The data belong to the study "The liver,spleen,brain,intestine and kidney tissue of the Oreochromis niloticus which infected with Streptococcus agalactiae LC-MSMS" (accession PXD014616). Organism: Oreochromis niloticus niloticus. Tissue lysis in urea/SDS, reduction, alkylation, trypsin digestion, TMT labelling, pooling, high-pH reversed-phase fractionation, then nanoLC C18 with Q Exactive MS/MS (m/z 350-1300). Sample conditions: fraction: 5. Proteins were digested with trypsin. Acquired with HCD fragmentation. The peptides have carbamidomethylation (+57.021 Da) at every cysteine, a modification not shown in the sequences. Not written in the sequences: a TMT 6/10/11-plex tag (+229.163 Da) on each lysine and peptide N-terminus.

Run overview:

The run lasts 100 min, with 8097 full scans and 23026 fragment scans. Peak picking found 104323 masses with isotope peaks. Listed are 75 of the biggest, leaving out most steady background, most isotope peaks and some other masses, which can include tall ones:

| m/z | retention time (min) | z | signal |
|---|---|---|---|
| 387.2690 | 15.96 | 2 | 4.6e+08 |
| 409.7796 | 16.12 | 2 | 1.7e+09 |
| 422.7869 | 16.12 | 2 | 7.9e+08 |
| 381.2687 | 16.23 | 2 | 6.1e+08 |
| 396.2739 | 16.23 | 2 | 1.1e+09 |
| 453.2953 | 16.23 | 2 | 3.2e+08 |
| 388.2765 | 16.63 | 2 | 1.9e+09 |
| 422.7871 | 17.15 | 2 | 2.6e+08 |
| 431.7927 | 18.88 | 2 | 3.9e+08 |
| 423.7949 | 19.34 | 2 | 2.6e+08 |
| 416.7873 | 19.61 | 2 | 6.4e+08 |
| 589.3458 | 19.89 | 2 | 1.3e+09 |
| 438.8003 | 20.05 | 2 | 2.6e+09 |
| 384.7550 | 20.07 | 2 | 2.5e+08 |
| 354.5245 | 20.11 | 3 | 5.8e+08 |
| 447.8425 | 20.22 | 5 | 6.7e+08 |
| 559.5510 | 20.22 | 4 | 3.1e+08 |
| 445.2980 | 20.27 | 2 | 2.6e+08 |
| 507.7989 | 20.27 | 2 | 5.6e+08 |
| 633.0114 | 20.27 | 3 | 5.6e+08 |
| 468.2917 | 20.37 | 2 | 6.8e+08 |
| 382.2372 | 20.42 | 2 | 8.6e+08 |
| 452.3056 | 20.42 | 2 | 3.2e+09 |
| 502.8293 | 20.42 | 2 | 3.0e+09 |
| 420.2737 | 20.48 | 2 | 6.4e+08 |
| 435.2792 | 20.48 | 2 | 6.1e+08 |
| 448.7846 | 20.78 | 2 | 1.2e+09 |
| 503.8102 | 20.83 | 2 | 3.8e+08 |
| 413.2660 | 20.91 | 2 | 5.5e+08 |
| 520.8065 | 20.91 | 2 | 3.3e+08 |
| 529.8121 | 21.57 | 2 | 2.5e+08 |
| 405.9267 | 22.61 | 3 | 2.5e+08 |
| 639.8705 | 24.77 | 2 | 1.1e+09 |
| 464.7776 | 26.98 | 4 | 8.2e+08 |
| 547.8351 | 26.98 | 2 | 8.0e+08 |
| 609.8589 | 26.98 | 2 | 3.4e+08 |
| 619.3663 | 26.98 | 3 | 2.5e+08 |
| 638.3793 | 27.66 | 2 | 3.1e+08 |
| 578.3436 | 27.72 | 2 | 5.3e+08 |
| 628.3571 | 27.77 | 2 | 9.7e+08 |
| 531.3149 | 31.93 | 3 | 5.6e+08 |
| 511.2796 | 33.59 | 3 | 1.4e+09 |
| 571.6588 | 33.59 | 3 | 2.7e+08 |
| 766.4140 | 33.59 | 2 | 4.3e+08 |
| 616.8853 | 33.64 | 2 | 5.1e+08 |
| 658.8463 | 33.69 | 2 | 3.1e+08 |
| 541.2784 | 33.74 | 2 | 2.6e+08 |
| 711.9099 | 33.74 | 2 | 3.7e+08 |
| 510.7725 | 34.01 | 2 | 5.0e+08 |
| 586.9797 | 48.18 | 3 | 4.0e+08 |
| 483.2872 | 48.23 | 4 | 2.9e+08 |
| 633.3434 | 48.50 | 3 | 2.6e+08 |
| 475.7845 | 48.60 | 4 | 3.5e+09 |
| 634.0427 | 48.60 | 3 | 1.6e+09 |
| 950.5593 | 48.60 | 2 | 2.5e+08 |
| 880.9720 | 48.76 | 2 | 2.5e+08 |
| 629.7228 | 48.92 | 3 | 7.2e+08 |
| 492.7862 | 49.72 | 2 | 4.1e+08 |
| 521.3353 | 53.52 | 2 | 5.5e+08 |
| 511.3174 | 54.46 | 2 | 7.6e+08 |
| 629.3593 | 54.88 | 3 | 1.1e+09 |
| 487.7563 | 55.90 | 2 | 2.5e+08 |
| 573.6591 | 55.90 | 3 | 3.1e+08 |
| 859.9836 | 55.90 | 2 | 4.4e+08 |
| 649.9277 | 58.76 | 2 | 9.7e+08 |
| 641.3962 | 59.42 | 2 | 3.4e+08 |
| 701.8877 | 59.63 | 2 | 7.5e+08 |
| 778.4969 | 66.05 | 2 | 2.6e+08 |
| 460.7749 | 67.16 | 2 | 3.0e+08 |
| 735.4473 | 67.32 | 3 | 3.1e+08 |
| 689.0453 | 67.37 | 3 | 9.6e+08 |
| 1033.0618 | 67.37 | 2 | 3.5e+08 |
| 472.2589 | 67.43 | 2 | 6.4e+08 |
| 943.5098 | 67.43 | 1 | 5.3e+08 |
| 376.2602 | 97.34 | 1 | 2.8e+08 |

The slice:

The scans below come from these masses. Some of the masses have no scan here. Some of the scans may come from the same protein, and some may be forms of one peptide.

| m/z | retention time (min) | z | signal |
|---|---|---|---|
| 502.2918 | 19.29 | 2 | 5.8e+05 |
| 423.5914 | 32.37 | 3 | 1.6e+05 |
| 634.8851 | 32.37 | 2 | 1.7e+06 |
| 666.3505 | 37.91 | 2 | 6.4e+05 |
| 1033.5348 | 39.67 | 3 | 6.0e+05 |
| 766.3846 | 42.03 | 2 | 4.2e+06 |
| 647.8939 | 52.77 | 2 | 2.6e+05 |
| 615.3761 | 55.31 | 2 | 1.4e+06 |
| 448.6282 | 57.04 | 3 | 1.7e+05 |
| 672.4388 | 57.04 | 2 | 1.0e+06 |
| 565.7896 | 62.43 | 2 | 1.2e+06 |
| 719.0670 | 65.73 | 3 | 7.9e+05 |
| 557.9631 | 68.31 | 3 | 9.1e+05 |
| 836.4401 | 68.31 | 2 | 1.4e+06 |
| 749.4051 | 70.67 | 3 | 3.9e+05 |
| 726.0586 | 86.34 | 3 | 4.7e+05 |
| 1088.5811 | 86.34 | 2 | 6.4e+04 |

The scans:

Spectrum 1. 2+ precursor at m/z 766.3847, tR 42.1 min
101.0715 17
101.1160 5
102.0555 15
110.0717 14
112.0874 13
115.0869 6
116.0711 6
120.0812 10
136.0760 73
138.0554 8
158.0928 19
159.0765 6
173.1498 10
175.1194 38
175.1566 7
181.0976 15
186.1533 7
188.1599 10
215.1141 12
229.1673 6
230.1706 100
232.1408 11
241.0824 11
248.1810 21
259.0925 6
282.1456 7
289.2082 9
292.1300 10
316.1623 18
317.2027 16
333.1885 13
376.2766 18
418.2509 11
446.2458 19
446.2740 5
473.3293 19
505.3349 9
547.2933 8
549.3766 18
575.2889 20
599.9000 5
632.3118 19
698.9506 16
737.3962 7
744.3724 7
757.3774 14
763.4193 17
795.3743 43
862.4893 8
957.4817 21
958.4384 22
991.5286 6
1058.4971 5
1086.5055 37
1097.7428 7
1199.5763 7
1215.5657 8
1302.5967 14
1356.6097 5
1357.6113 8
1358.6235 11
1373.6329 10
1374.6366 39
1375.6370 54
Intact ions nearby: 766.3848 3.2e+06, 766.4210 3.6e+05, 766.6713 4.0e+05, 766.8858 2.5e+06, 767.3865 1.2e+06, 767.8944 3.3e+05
Best match: SEEGYYQITGR (secure, 99%)
Protein: Acetyl-coenzyme A synthetase (LOC100712210, A0A669D9B5)
Ions assigned:
101.0715,imm Q
102.0555,imm E
112.0874,imm R-NH3
136.0760,imm Y
158.0928,y_1-NH3
159.0765,internal TG
175.1194,y_1
215.1141,y_2-NH3
230.1706,intact tag
232.1408,y_2
241.0824,internal EE-H2O
259.0925,internal EE
289.2082,a_1
292.1300,internal YQ
316.1623,y_3-NH3
317.2027,b_1
333.1885,y_3
418.2509,a_2
446.2458,b_2
446.2740,y_4
547.2933,a_3
575.2889,b_3
632.3118,b_4
737.3962,y_6
757.3774,parent-H2O 2+
795.3743,b_5
957.4817,y_8
958.4384,b_6
1058.4971,a_7
1086.5055,b_7
1199.5763,b_8
1215.5657,y_10

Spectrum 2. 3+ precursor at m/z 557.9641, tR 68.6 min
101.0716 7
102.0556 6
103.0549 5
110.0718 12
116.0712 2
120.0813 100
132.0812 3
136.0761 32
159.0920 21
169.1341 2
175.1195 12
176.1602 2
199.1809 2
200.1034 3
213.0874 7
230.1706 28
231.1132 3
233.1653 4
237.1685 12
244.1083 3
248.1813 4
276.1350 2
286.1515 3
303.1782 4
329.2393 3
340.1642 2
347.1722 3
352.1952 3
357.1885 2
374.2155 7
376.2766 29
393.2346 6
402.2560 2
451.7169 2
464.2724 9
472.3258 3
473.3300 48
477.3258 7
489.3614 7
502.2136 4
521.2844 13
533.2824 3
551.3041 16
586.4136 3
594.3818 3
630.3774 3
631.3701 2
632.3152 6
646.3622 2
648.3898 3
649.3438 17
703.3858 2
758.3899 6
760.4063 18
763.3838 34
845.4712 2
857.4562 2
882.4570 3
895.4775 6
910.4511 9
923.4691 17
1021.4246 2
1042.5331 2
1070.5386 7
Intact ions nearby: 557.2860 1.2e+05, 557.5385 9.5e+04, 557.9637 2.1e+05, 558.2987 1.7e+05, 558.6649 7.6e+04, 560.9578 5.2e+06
Best match: YASPDFIQFAQR (secure, 99%)
Protein: Acetyl-coenzyme A synthetase (LOC100712210, A0A669D9B5)
Ions assigned:
101.0716,imm Q
120.0813,imm F
136.0761,imm Y
175.1195,y_1
200.1034,internal AQ
213.0874,internal PD
230.1706,intact tag
276.1350,internal QF
286.1515,y_2-NH3
303.1782,y_2
347.1722,internal QFA
357.1885,y_3-NH3
374.2155,y_3
393.2346,b_1
464.2724,b_2
521.2844,y_4
551.3041,b_3
632.3152,y_5-NH3
649.3438,y_5
763.3838,b_5
882.4570,a_6
910.4511,b_6

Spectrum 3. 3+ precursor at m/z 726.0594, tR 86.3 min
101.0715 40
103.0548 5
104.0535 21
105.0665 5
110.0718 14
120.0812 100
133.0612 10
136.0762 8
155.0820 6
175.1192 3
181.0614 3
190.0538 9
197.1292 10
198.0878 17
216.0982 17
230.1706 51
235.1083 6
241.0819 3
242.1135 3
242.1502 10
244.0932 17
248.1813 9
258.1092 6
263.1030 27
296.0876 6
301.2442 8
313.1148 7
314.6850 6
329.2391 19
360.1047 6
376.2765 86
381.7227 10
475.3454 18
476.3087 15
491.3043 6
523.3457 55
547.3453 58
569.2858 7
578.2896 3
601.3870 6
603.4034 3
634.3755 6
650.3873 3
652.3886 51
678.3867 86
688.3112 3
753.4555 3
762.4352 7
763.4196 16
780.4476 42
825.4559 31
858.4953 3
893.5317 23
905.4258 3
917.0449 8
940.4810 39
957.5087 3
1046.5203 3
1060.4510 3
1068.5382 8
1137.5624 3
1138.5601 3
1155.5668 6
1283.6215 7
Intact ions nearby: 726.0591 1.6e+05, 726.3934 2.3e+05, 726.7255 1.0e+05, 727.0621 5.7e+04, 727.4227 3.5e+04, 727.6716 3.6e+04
Best match: VFAMFDQSQIQEFK (secure, 99%)
Protein: EF-hand domain-containing protein (LOC100710463, A0A669BK62)
Ions assigned:
101.0715,imm Q
104.0535,imm M
120.0812,imm F
198.0878,internal QS-H2O
216.0982,internal QS
230.1706,intact tag
235.1083,internal FD-CO
242.1502,internal QI
244.0932,internal DQ
258.1092,internal QE
263.1030,internal FD
301.2442,a_1
329.2391,b_1
376.2765,y_1
381.7227,y_4-H2O 2+
476.3087,b_2
523.3457,y_2
547.3453,b_3
634.3755,y_3-H2O
650.3873,a_4
652.3886,y_3
678.3867,b_4
762.4352,y_4-H2O
763.4196,y_4-NH3
780.4476,y_4
825.4559,b_5
893.5317,y_5
940.4810,b_6
1068.5382,b_7
1137.5624,b_8-H2O
1138.5601,b_8-H2O isotope
1155.5668,b_8
1283.6215,b_9

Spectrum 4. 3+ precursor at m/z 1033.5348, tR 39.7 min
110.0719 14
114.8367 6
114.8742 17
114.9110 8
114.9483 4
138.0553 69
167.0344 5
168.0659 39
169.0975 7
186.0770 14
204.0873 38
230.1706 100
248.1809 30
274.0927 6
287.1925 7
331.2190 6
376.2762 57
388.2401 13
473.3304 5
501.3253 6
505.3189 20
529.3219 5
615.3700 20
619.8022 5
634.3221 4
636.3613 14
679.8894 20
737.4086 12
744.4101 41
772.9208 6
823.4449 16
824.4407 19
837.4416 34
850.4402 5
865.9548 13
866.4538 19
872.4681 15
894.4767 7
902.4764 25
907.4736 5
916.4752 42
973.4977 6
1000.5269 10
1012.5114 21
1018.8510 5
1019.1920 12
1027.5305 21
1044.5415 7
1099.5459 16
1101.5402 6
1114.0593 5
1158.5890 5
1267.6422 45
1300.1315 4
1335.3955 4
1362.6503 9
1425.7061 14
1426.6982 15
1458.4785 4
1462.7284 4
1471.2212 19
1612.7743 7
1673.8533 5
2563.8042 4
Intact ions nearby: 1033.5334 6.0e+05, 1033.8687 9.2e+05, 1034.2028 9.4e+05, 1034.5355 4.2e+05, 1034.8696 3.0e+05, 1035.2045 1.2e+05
Best match: GTLNEQKEEGEGTPASSTSTMEK (secure, 99%)
Protein: RAS protein activator like 3 (rasal3, I3J5Q5)
Ions assigned:
169.0975,internal PA
230.1706,intact tag
287.1925,b_1
376.2762,y_1
388.2401,b_2
473.3304,a_3
501.3253,b_3
505.3189,y_2
615.3700,b_4
634.3221,y_10 2+
636.3613,y_3
679.8894,b_8 2+
737.4086,y_4
744.4101,b_5
772.9208,b_10 2+
824.4407,y_5
837.4416,b_11 2+
865.9548,b_12 2+
866.4538,b_12 2+ isotope
872.4681,b_6
907.4736,y_6-H2O
916.4752,b_13 2+
1000.5269,b_15 2+
1012.5114,y_7
1027.5305,parent-H2O 3+
1099.5459,y_8
1114.0593,y_17 2+
1267.6422,y_10
1425.7061,y_12
1426.6982,y_12 isotope

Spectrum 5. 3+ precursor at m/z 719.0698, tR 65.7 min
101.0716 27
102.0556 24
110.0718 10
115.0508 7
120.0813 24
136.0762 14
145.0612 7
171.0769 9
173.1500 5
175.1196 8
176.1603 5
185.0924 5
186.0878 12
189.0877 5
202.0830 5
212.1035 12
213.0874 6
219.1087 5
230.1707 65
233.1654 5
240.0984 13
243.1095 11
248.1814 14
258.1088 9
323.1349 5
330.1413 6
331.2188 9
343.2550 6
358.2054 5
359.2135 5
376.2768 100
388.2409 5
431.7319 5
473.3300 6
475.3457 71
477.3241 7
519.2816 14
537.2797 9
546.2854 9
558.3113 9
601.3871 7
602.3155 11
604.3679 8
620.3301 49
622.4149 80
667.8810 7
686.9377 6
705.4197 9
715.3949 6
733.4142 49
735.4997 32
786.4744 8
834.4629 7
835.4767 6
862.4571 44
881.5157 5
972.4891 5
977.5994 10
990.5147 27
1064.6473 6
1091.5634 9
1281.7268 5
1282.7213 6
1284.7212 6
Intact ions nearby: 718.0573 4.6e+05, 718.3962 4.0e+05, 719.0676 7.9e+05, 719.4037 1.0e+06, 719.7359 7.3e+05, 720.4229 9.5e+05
Best match: TGMTIEQTSGGQLFVK (secure, 99%)
Protein: AHNAK nucleoprotein (AHNAK, A0A669F7G2)
Ions assigned:
101.0716,imm Q
102.0556,imm E
115.0508,internal GG
120.0813,imm F
145.0612,internal SG
171.0769,internal TS-H2O
186.0878,internal GQ
189.0877,internal TS
202.0830,internal SGG
230.1707,intact tag
240.0984,internal EQ-H2O
243.1095,internal GGQ
258.1088,internal EQ
330.1413,internal SGGQ
331.2188,b_1
376.2768,y_1
388.2409,b_2
475.3457,y_2
519.2816,b_3
602.3155,b_4-H2O
620.3301,b_4
622.4149,y_3
705.4197,a_5
733.4142,b_5
735.4997,y_4
834.4629,a_6
862.4571,b_6
977.5994,y_7
990.5147,b_7
1091.5634,b_8

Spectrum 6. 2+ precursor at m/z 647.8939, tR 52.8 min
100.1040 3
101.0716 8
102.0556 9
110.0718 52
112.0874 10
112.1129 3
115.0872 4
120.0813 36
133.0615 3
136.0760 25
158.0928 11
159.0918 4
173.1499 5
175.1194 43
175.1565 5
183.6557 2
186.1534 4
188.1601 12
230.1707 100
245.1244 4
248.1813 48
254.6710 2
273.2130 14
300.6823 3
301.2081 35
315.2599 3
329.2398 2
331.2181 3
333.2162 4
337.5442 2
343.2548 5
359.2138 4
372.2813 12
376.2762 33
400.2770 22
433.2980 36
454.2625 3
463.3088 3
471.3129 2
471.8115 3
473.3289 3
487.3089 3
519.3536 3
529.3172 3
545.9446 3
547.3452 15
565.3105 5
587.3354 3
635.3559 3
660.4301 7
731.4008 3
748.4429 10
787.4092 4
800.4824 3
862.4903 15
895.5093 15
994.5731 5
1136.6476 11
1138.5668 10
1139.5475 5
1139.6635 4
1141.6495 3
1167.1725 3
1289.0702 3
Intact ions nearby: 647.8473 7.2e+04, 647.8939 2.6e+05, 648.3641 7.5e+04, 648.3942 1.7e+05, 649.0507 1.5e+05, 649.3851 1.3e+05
Best match: AVFLSDGK (secure, 99%)
Protein: Coronin (CORO1B, A0A669EEC8)
Ions assigned:
120.0813,imm F
230.1707,intact tag
273.2130,a_1
301.2081,b_1
372.2813,a_2
376.2762,y_1
400.2770,b_2
433.2980,y_2
519.3536,a_3
547.3452,b_3
635.3559,y_4
660.4301,b_4
748.4429,y_5
862.4903,b_6
895.5093,y_6
994.5731,y_7

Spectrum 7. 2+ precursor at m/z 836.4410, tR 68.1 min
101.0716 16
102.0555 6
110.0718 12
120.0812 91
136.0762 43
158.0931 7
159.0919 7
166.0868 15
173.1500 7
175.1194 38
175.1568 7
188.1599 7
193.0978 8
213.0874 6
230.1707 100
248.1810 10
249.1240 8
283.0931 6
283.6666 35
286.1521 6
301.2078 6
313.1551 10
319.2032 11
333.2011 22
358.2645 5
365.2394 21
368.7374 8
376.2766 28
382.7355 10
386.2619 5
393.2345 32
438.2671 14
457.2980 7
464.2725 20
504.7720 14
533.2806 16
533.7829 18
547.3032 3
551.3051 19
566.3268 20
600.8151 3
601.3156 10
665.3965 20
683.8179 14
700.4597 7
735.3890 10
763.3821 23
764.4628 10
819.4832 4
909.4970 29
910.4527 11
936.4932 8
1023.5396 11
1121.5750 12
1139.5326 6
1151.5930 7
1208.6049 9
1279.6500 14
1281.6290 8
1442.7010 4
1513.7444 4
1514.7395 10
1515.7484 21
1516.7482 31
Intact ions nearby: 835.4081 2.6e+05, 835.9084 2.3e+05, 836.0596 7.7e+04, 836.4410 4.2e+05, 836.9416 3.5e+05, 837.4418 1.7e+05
Same neutral mass as scan 2, at another charge and at about the same time. Recurring here: that scan's b_1, b_2, b_3, b_5, b_6 and y_1.
Best match: YASPDFIQFAQR (secure, 99%)
Protein: Acetyl-coenzyme A synthetase (LOC100712210, A0A669D9B5)
Ions assigned:
101.0716,imm Q
120.0812,imm F
136.0762,imm Y
158.0931,y_1-NH3
175.1194,y_1
230.1707,intact tag
286.1521,y_2-NH3
365.2394,a_1
393.2345,b_1
464.2725,b_2
551.3051,b_3
735.3890,a_5
763.3821,b_5
909.4970,y_7
910.4527,b_6
1023.5396,b_7
1121.5750,y_9
1151.5930,b_8
1208.6049,y_10
1279.6500,y_11
1281.6290,b_9-NH3

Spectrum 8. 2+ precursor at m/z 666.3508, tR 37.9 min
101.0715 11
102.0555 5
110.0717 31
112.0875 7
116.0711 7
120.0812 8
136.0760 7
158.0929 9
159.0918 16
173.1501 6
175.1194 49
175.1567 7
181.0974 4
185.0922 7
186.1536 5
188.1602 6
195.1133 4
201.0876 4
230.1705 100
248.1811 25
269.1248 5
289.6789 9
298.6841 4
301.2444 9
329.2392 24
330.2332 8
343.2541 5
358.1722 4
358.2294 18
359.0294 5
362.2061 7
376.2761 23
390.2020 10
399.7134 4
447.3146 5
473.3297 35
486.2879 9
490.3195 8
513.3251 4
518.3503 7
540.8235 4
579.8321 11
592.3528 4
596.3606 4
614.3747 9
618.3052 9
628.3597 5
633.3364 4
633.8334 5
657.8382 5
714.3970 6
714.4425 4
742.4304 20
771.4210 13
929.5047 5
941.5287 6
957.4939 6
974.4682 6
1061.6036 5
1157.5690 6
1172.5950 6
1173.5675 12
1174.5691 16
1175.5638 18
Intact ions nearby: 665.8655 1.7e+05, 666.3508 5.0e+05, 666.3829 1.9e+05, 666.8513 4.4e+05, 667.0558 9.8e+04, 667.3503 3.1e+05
Best match: QQVEGWAER (secure, 99%)
Protein: MIA SH3 domain ER export factor 2 (I3KTU7)
Ions assigned:
101.0715,imm Q
102.0555,imm E
112.0875,imm R-NH3
158.0929,y_1-NH3
159.0918,imm W
175.1194,y_1
230.1705,intact tag
330.2332,a_1
358.1722,y_3-NH3
358.2294,b_1
486.2879,b_2
618.3052,y_5
657.8382,parent-NH3 2+
714.3970,b_4
771.4210,b_5
929.5047,a_6
957.4939,b_6
974.4682,y_8
1157.5690,b_8

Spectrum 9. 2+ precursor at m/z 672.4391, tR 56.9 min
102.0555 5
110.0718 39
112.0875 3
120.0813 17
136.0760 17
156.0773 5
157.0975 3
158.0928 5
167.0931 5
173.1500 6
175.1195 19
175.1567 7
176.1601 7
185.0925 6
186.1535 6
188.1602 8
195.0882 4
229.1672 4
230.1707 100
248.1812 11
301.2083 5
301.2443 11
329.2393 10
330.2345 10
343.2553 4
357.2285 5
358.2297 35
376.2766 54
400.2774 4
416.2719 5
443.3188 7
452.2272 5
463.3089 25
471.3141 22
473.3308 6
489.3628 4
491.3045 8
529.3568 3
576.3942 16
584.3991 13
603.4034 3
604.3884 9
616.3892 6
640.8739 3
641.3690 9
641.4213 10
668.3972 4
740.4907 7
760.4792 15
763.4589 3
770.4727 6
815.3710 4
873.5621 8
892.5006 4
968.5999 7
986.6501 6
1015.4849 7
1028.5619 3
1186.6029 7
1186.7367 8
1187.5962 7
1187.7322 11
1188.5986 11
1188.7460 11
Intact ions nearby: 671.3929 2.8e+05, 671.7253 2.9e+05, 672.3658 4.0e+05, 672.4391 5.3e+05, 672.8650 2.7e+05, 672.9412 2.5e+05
Best match: QIIGVIDK (secure, 99%)
Protein: Cell cycle associated protein 1a (CAPRIN1, A0A669DMM7)
Ions assigned:
230.1707,intact tag
330.2345,a_1
358.2297,b_1
376.2766,y_1
443.3188,a_2
471.3141,b_2
491.3045,y_2
584.3991,b_3
604.3884,y_3
641.4213,b_4
740.4907,b_5
760.4792,y_5
873.5621,y_6
968.5999,b_7
986.6501,y_7

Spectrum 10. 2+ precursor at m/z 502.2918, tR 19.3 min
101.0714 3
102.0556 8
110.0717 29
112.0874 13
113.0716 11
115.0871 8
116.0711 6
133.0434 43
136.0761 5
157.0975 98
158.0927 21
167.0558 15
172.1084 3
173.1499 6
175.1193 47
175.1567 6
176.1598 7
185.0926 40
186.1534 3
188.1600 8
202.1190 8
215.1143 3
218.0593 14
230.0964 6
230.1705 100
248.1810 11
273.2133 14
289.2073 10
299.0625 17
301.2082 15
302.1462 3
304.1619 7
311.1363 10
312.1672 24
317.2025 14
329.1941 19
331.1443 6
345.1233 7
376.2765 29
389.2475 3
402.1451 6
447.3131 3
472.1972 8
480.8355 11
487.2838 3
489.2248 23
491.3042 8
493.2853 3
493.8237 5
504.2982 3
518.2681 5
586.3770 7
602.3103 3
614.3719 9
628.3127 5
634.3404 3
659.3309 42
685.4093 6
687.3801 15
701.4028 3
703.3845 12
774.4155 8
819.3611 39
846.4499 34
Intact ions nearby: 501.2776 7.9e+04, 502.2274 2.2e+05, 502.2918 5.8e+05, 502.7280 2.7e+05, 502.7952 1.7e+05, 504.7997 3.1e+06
Best match: unassigned

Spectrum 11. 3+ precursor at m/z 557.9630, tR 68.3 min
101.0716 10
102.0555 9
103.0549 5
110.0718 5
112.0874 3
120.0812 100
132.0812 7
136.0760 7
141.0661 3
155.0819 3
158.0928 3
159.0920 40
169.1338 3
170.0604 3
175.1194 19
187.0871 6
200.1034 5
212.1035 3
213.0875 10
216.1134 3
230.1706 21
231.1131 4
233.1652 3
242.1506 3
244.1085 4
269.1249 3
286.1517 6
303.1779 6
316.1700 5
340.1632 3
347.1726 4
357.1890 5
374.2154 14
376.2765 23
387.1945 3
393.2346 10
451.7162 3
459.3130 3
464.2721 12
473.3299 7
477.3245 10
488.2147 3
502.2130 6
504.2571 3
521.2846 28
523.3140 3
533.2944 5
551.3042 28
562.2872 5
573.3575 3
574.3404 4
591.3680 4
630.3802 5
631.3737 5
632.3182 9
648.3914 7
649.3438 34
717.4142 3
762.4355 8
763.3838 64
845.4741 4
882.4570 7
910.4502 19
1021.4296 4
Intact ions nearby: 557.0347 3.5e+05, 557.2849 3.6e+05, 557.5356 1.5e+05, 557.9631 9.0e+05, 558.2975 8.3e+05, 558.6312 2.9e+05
The same neutral mass as scan 7, in a different charge state and at about the same time. Recurring here: scan 7's b_1, b_2, b_3, b_5, b_6 and y_1.
Best match: YASPDFIQFAQR (secure, 99%)
Protein: Acetyl-coenzyme A synthetase (LOC100712210, A0A669D9B5)
Ions assigned:
101.0716,imm Q
112.0874,imm R-NH3
120.0812,imm F
136.0760,imm Y
158.0928,y_1-NH3
175.1194,y_1
200.1034,internal AQ
213.0875,internal PD
230.1706,intact tag
242.1506,internal IQ
286.1517,y_2-NH3
303.1779,y_2
347.1726,internal QFA
357.1890,y_3-NH3
374.2154,y_3
393.2346,b_1
464.2721,b_2
504.2571,y_4-NH3
521.2846,y_4
523.3140,a_3
533.2944,b_3-H2O
551.3042,b_3
632.3182,y_5-NH3
649.3438,y_5
763.3838,b_5
882.4570,a_6
910.4502,b_6

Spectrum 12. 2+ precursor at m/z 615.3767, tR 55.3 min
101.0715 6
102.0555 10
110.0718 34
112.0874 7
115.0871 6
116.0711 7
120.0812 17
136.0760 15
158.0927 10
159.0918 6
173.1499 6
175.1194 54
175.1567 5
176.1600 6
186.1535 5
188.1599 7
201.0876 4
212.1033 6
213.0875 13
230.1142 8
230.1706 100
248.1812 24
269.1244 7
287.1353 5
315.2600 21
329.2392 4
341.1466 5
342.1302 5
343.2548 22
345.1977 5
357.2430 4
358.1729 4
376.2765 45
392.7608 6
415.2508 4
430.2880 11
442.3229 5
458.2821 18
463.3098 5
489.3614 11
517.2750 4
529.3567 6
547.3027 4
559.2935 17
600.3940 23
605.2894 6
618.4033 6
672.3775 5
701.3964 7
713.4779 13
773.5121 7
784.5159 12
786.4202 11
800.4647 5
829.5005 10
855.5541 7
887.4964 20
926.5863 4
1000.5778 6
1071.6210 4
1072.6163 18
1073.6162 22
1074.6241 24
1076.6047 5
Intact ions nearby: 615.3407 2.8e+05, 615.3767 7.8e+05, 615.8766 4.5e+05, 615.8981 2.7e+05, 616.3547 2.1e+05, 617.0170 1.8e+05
Best match: LSVAIAAAER (secure, 99%)
Protein: RAS protein activator like 3 (rasal3, I3J5Q5)
Ions assigned:
102.0555,imm E
112.0874,imm R-NH3
158.0927,y_1-NH3
175.1194,y_1
230.1706,intact tag
287.1353,y_2-NH3
315.2600,a_1
343.2548,b_1
358.1729,y_3-NH3
430.2880,b_2
517.2750,y_5
529.3567,b_3
600.3940,b_4
701.3964,y_7
713.4779,b_5
784.5159,b_6
800.4647,y_8
855.5541,b_7
887.4964,y_9
926.5863,b_8

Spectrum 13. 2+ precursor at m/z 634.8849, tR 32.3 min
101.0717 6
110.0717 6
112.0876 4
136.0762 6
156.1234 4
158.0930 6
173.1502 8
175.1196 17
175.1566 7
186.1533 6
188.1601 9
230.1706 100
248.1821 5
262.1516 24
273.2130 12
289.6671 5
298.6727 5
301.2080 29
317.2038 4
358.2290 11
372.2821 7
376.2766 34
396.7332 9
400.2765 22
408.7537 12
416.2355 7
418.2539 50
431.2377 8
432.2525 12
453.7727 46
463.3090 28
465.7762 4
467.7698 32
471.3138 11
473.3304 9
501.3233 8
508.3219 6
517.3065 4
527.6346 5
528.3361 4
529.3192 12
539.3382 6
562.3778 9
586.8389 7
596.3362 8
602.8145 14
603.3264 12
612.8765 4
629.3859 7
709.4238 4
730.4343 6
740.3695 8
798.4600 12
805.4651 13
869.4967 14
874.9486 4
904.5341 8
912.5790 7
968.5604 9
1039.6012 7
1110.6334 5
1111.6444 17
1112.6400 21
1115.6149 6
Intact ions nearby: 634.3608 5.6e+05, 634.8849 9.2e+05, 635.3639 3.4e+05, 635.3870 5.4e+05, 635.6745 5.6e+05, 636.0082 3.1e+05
Best match: AVAGTTYK (secure, 99%)
Protein: Cell cycle associated protein 1a (CAPRIN1, A0A669DMM7)
Ions assigned:
136.0762,imm Y
230.1706,intact tag
273.2130,a_1
301.2080,b_1
372.2821,a_2
376.2766,y_1
400.2765,b_2
471.3138,b_3
528.3361,b_4
539.3382,y_2
629.3859,b_5
730.4343,b_6
798.4600,y_5
869.4967,y_6
968.5604,y_7

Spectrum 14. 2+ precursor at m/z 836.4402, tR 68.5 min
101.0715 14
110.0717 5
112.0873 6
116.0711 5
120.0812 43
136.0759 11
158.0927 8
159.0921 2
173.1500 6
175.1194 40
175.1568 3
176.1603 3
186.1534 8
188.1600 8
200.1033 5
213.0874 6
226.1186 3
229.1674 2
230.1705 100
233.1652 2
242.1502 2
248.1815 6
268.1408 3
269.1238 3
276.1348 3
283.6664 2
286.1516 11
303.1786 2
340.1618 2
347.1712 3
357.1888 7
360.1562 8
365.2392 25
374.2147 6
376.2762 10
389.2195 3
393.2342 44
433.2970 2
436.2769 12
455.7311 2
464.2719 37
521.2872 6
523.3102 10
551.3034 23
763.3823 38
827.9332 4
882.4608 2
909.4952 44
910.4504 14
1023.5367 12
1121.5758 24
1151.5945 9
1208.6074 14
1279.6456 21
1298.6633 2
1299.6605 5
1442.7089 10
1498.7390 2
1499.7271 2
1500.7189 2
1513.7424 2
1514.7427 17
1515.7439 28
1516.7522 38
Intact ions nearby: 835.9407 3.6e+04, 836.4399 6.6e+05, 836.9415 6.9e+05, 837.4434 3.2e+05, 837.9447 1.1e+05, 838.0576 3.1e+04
Same neutral mass as scan 11, in a different charge state and at about the same time. Recurring here: that scan's b_2, b_3, b_5, b_6, y_1, y_2, y_3 and y_4.
Best match: YASPDFIQFAQR (secure, 99%)
Protein: Acetyl-coenzyme A synthetase (LOC100712210, A0A669D9B5)
Ions assigned:
101.0715,imm Q
112.0873,imm R-NH3
120.0812,imm F
136.0759,imm Y
158.0927,y_1-NH3
175.1194,y_1
200.1033,internal AQ
213.0874,internal PD
230.1705,intact tag
242.1502,internal IQ
276.1348,internal QF
286.1516,y_2-NH3
303.1786,y_2
347.1712,internal QFA
357.1888,y_3-NH3
360.1562,internal PDF
365.2392,a_1
374.2147,y_3
389.2195,internal FIQ
393.2342,b_1
436.2769,a_2
464.2719,b_2
521.2872,y_4
523.3102,a_3
551.3034,b_3
763.3823,b_5
827.9332,parent-NH3 2+
882.4608,a_6
909.4952,y_7
910.4504,b_6
1023.5367,b_7
1121.5758,y_9
1151.5945,b_8
1208.6074,y_10
1279.6456,y_11
1298.6633,b_9

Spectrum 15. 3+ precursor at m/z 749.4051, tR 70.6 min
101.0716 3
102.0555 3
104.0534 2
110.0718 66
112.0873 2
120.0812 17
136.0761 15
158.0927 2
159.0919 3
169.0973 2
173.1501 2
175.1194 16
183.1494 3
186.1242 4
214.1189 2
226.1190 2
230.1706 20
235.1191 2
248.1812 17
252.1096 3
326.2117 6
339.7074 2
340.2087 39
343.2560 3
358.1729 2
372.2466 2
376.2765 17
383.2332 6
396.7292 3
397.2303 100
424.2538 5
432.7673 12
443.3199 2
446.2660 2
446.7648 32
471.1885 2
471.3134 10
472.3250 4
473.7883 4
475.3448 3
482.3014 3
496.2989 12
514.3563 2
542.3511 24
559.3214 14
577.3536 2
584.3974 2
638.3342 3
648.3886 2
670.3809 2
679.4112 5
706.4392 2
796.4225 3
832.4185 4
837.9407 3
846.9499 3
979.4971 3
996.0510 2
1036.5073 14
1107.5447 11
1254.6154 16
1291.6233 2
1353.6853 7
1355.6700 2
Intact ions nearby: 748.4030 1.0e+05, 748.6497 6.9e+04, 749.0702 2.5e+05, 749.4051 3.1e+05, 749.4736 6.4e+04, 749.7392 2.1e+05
Best match: IGAAHNVVFAGFSADALAER picked at isotope +1 (secure, 99%)
Protein: Acetyl-coenzyme A synthetase (LOC100712210, A0A669D9B5)
Ions assigned:
102.0555,imm E
110.0718,imm H
112.0873,imm R-NH3
120.0812,imm F
158.0927,y_1-NH3
175.1194,y_1
186.1242,internal NV-CO
214.1189,internal NV
230.1706,intact tag
252.1096,internal HN
340.2087,b_5 2+
343.2560,b_1
358.1729,y_3-NH3
397.2303,b_6 2+
443.3199,a_3
446.7648,b_7 2+
471.3134,b_3
496.2989,b_8 2+
514.3563,a_4
542.3511,b_4
559.3214,y_5
679.4112,b_5
832.4185,y_8
1036.5073,y_10
1107.5447,y_11
1254.6154,y_12
1353.6853,y_13

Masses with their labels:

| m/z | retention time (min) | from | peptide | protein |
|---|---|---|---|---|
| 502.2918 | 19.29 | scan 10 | unlabelled | - |
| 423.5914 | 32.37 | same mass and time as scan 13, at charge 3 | AVAGTTYK | CAPRIN1 |
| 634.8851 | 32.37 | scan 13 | AVAGTTYK | CAPRIN1 |
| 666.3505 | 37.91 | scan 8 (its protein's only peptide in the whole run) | QQVEGWAER | MIA SH3 domain ER export factor 2 (I3KTU7) (rests on one peptide) |
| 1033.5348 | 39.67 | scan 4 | GTLNEQKEEGEGTPASSTSTMEK | rasal3 |
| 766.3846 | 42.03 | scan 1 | SEEGYYQITGR | Acetyl-coenzyme A synthetase (A0A669D9B5) |
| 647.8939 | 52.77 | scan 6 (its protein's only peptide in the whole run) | AVFLSDGK | CORO1B (rests on one peptide) |
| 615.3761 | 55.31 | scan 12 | LSVAIAAAER | rasal3 |
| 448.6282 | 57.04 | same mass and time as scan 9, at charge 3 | QIIGVIDK | CAPRIN1 |
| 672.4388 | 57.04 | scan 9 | QIIGVIDK | CAPRIN1 |
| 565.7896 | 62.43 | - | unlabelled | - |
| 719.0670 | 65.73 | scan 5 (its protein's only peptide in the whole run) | TGMTIEQTSGGQLFVK | AHNAK (rests on one peptide) |
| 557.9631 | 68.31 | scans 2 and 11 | YASPDFIQFAQR | Acetyl-coenzyme A synthetase (A0A669D9B5) |
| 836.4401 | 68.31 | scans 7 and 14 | YASPDFIQFAQR | Acetyl-coenzyme A synthetase (A0A669D9B5) |
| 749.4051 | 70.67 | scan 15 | IGAAHNVVFAGFSADALAER picked at isotope +1 | Acetyl-coenzyme A synthetase (A0A669D9B5) |
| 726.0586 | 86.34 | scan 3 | VFAMFDQSQIQEFK | EF-hand domain-containing protein (A0A669BK62) |
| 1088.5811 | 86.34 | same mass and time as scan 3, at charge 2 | VFAMFDQSQIQEFK | EF-hand domain-containing protein (A0A669BK62) |

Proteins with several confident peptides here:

- Scans 1, 2, 7, 11, 14 and 15: 3 peptides of Acetyl-coenzyme A synthetase (LOC100712210, A0A669D9B5). These scans cover residues 181-200, 537-547 and 621-632 of its 685 residues.
- Scans 4 and 12: 2 peptides of RAS protein activator like 3 (rasal3, I3J5Q5). These scans cover residues 49-71 and 1120-1129 of its 1161 residues.
- Scans 9 and 13: 2 peptides of Cell cycle associated protein 1a (CAPRIN1, A0A669DMM7). These scans cover residues 44-51 and 215-222 of its 686 residues.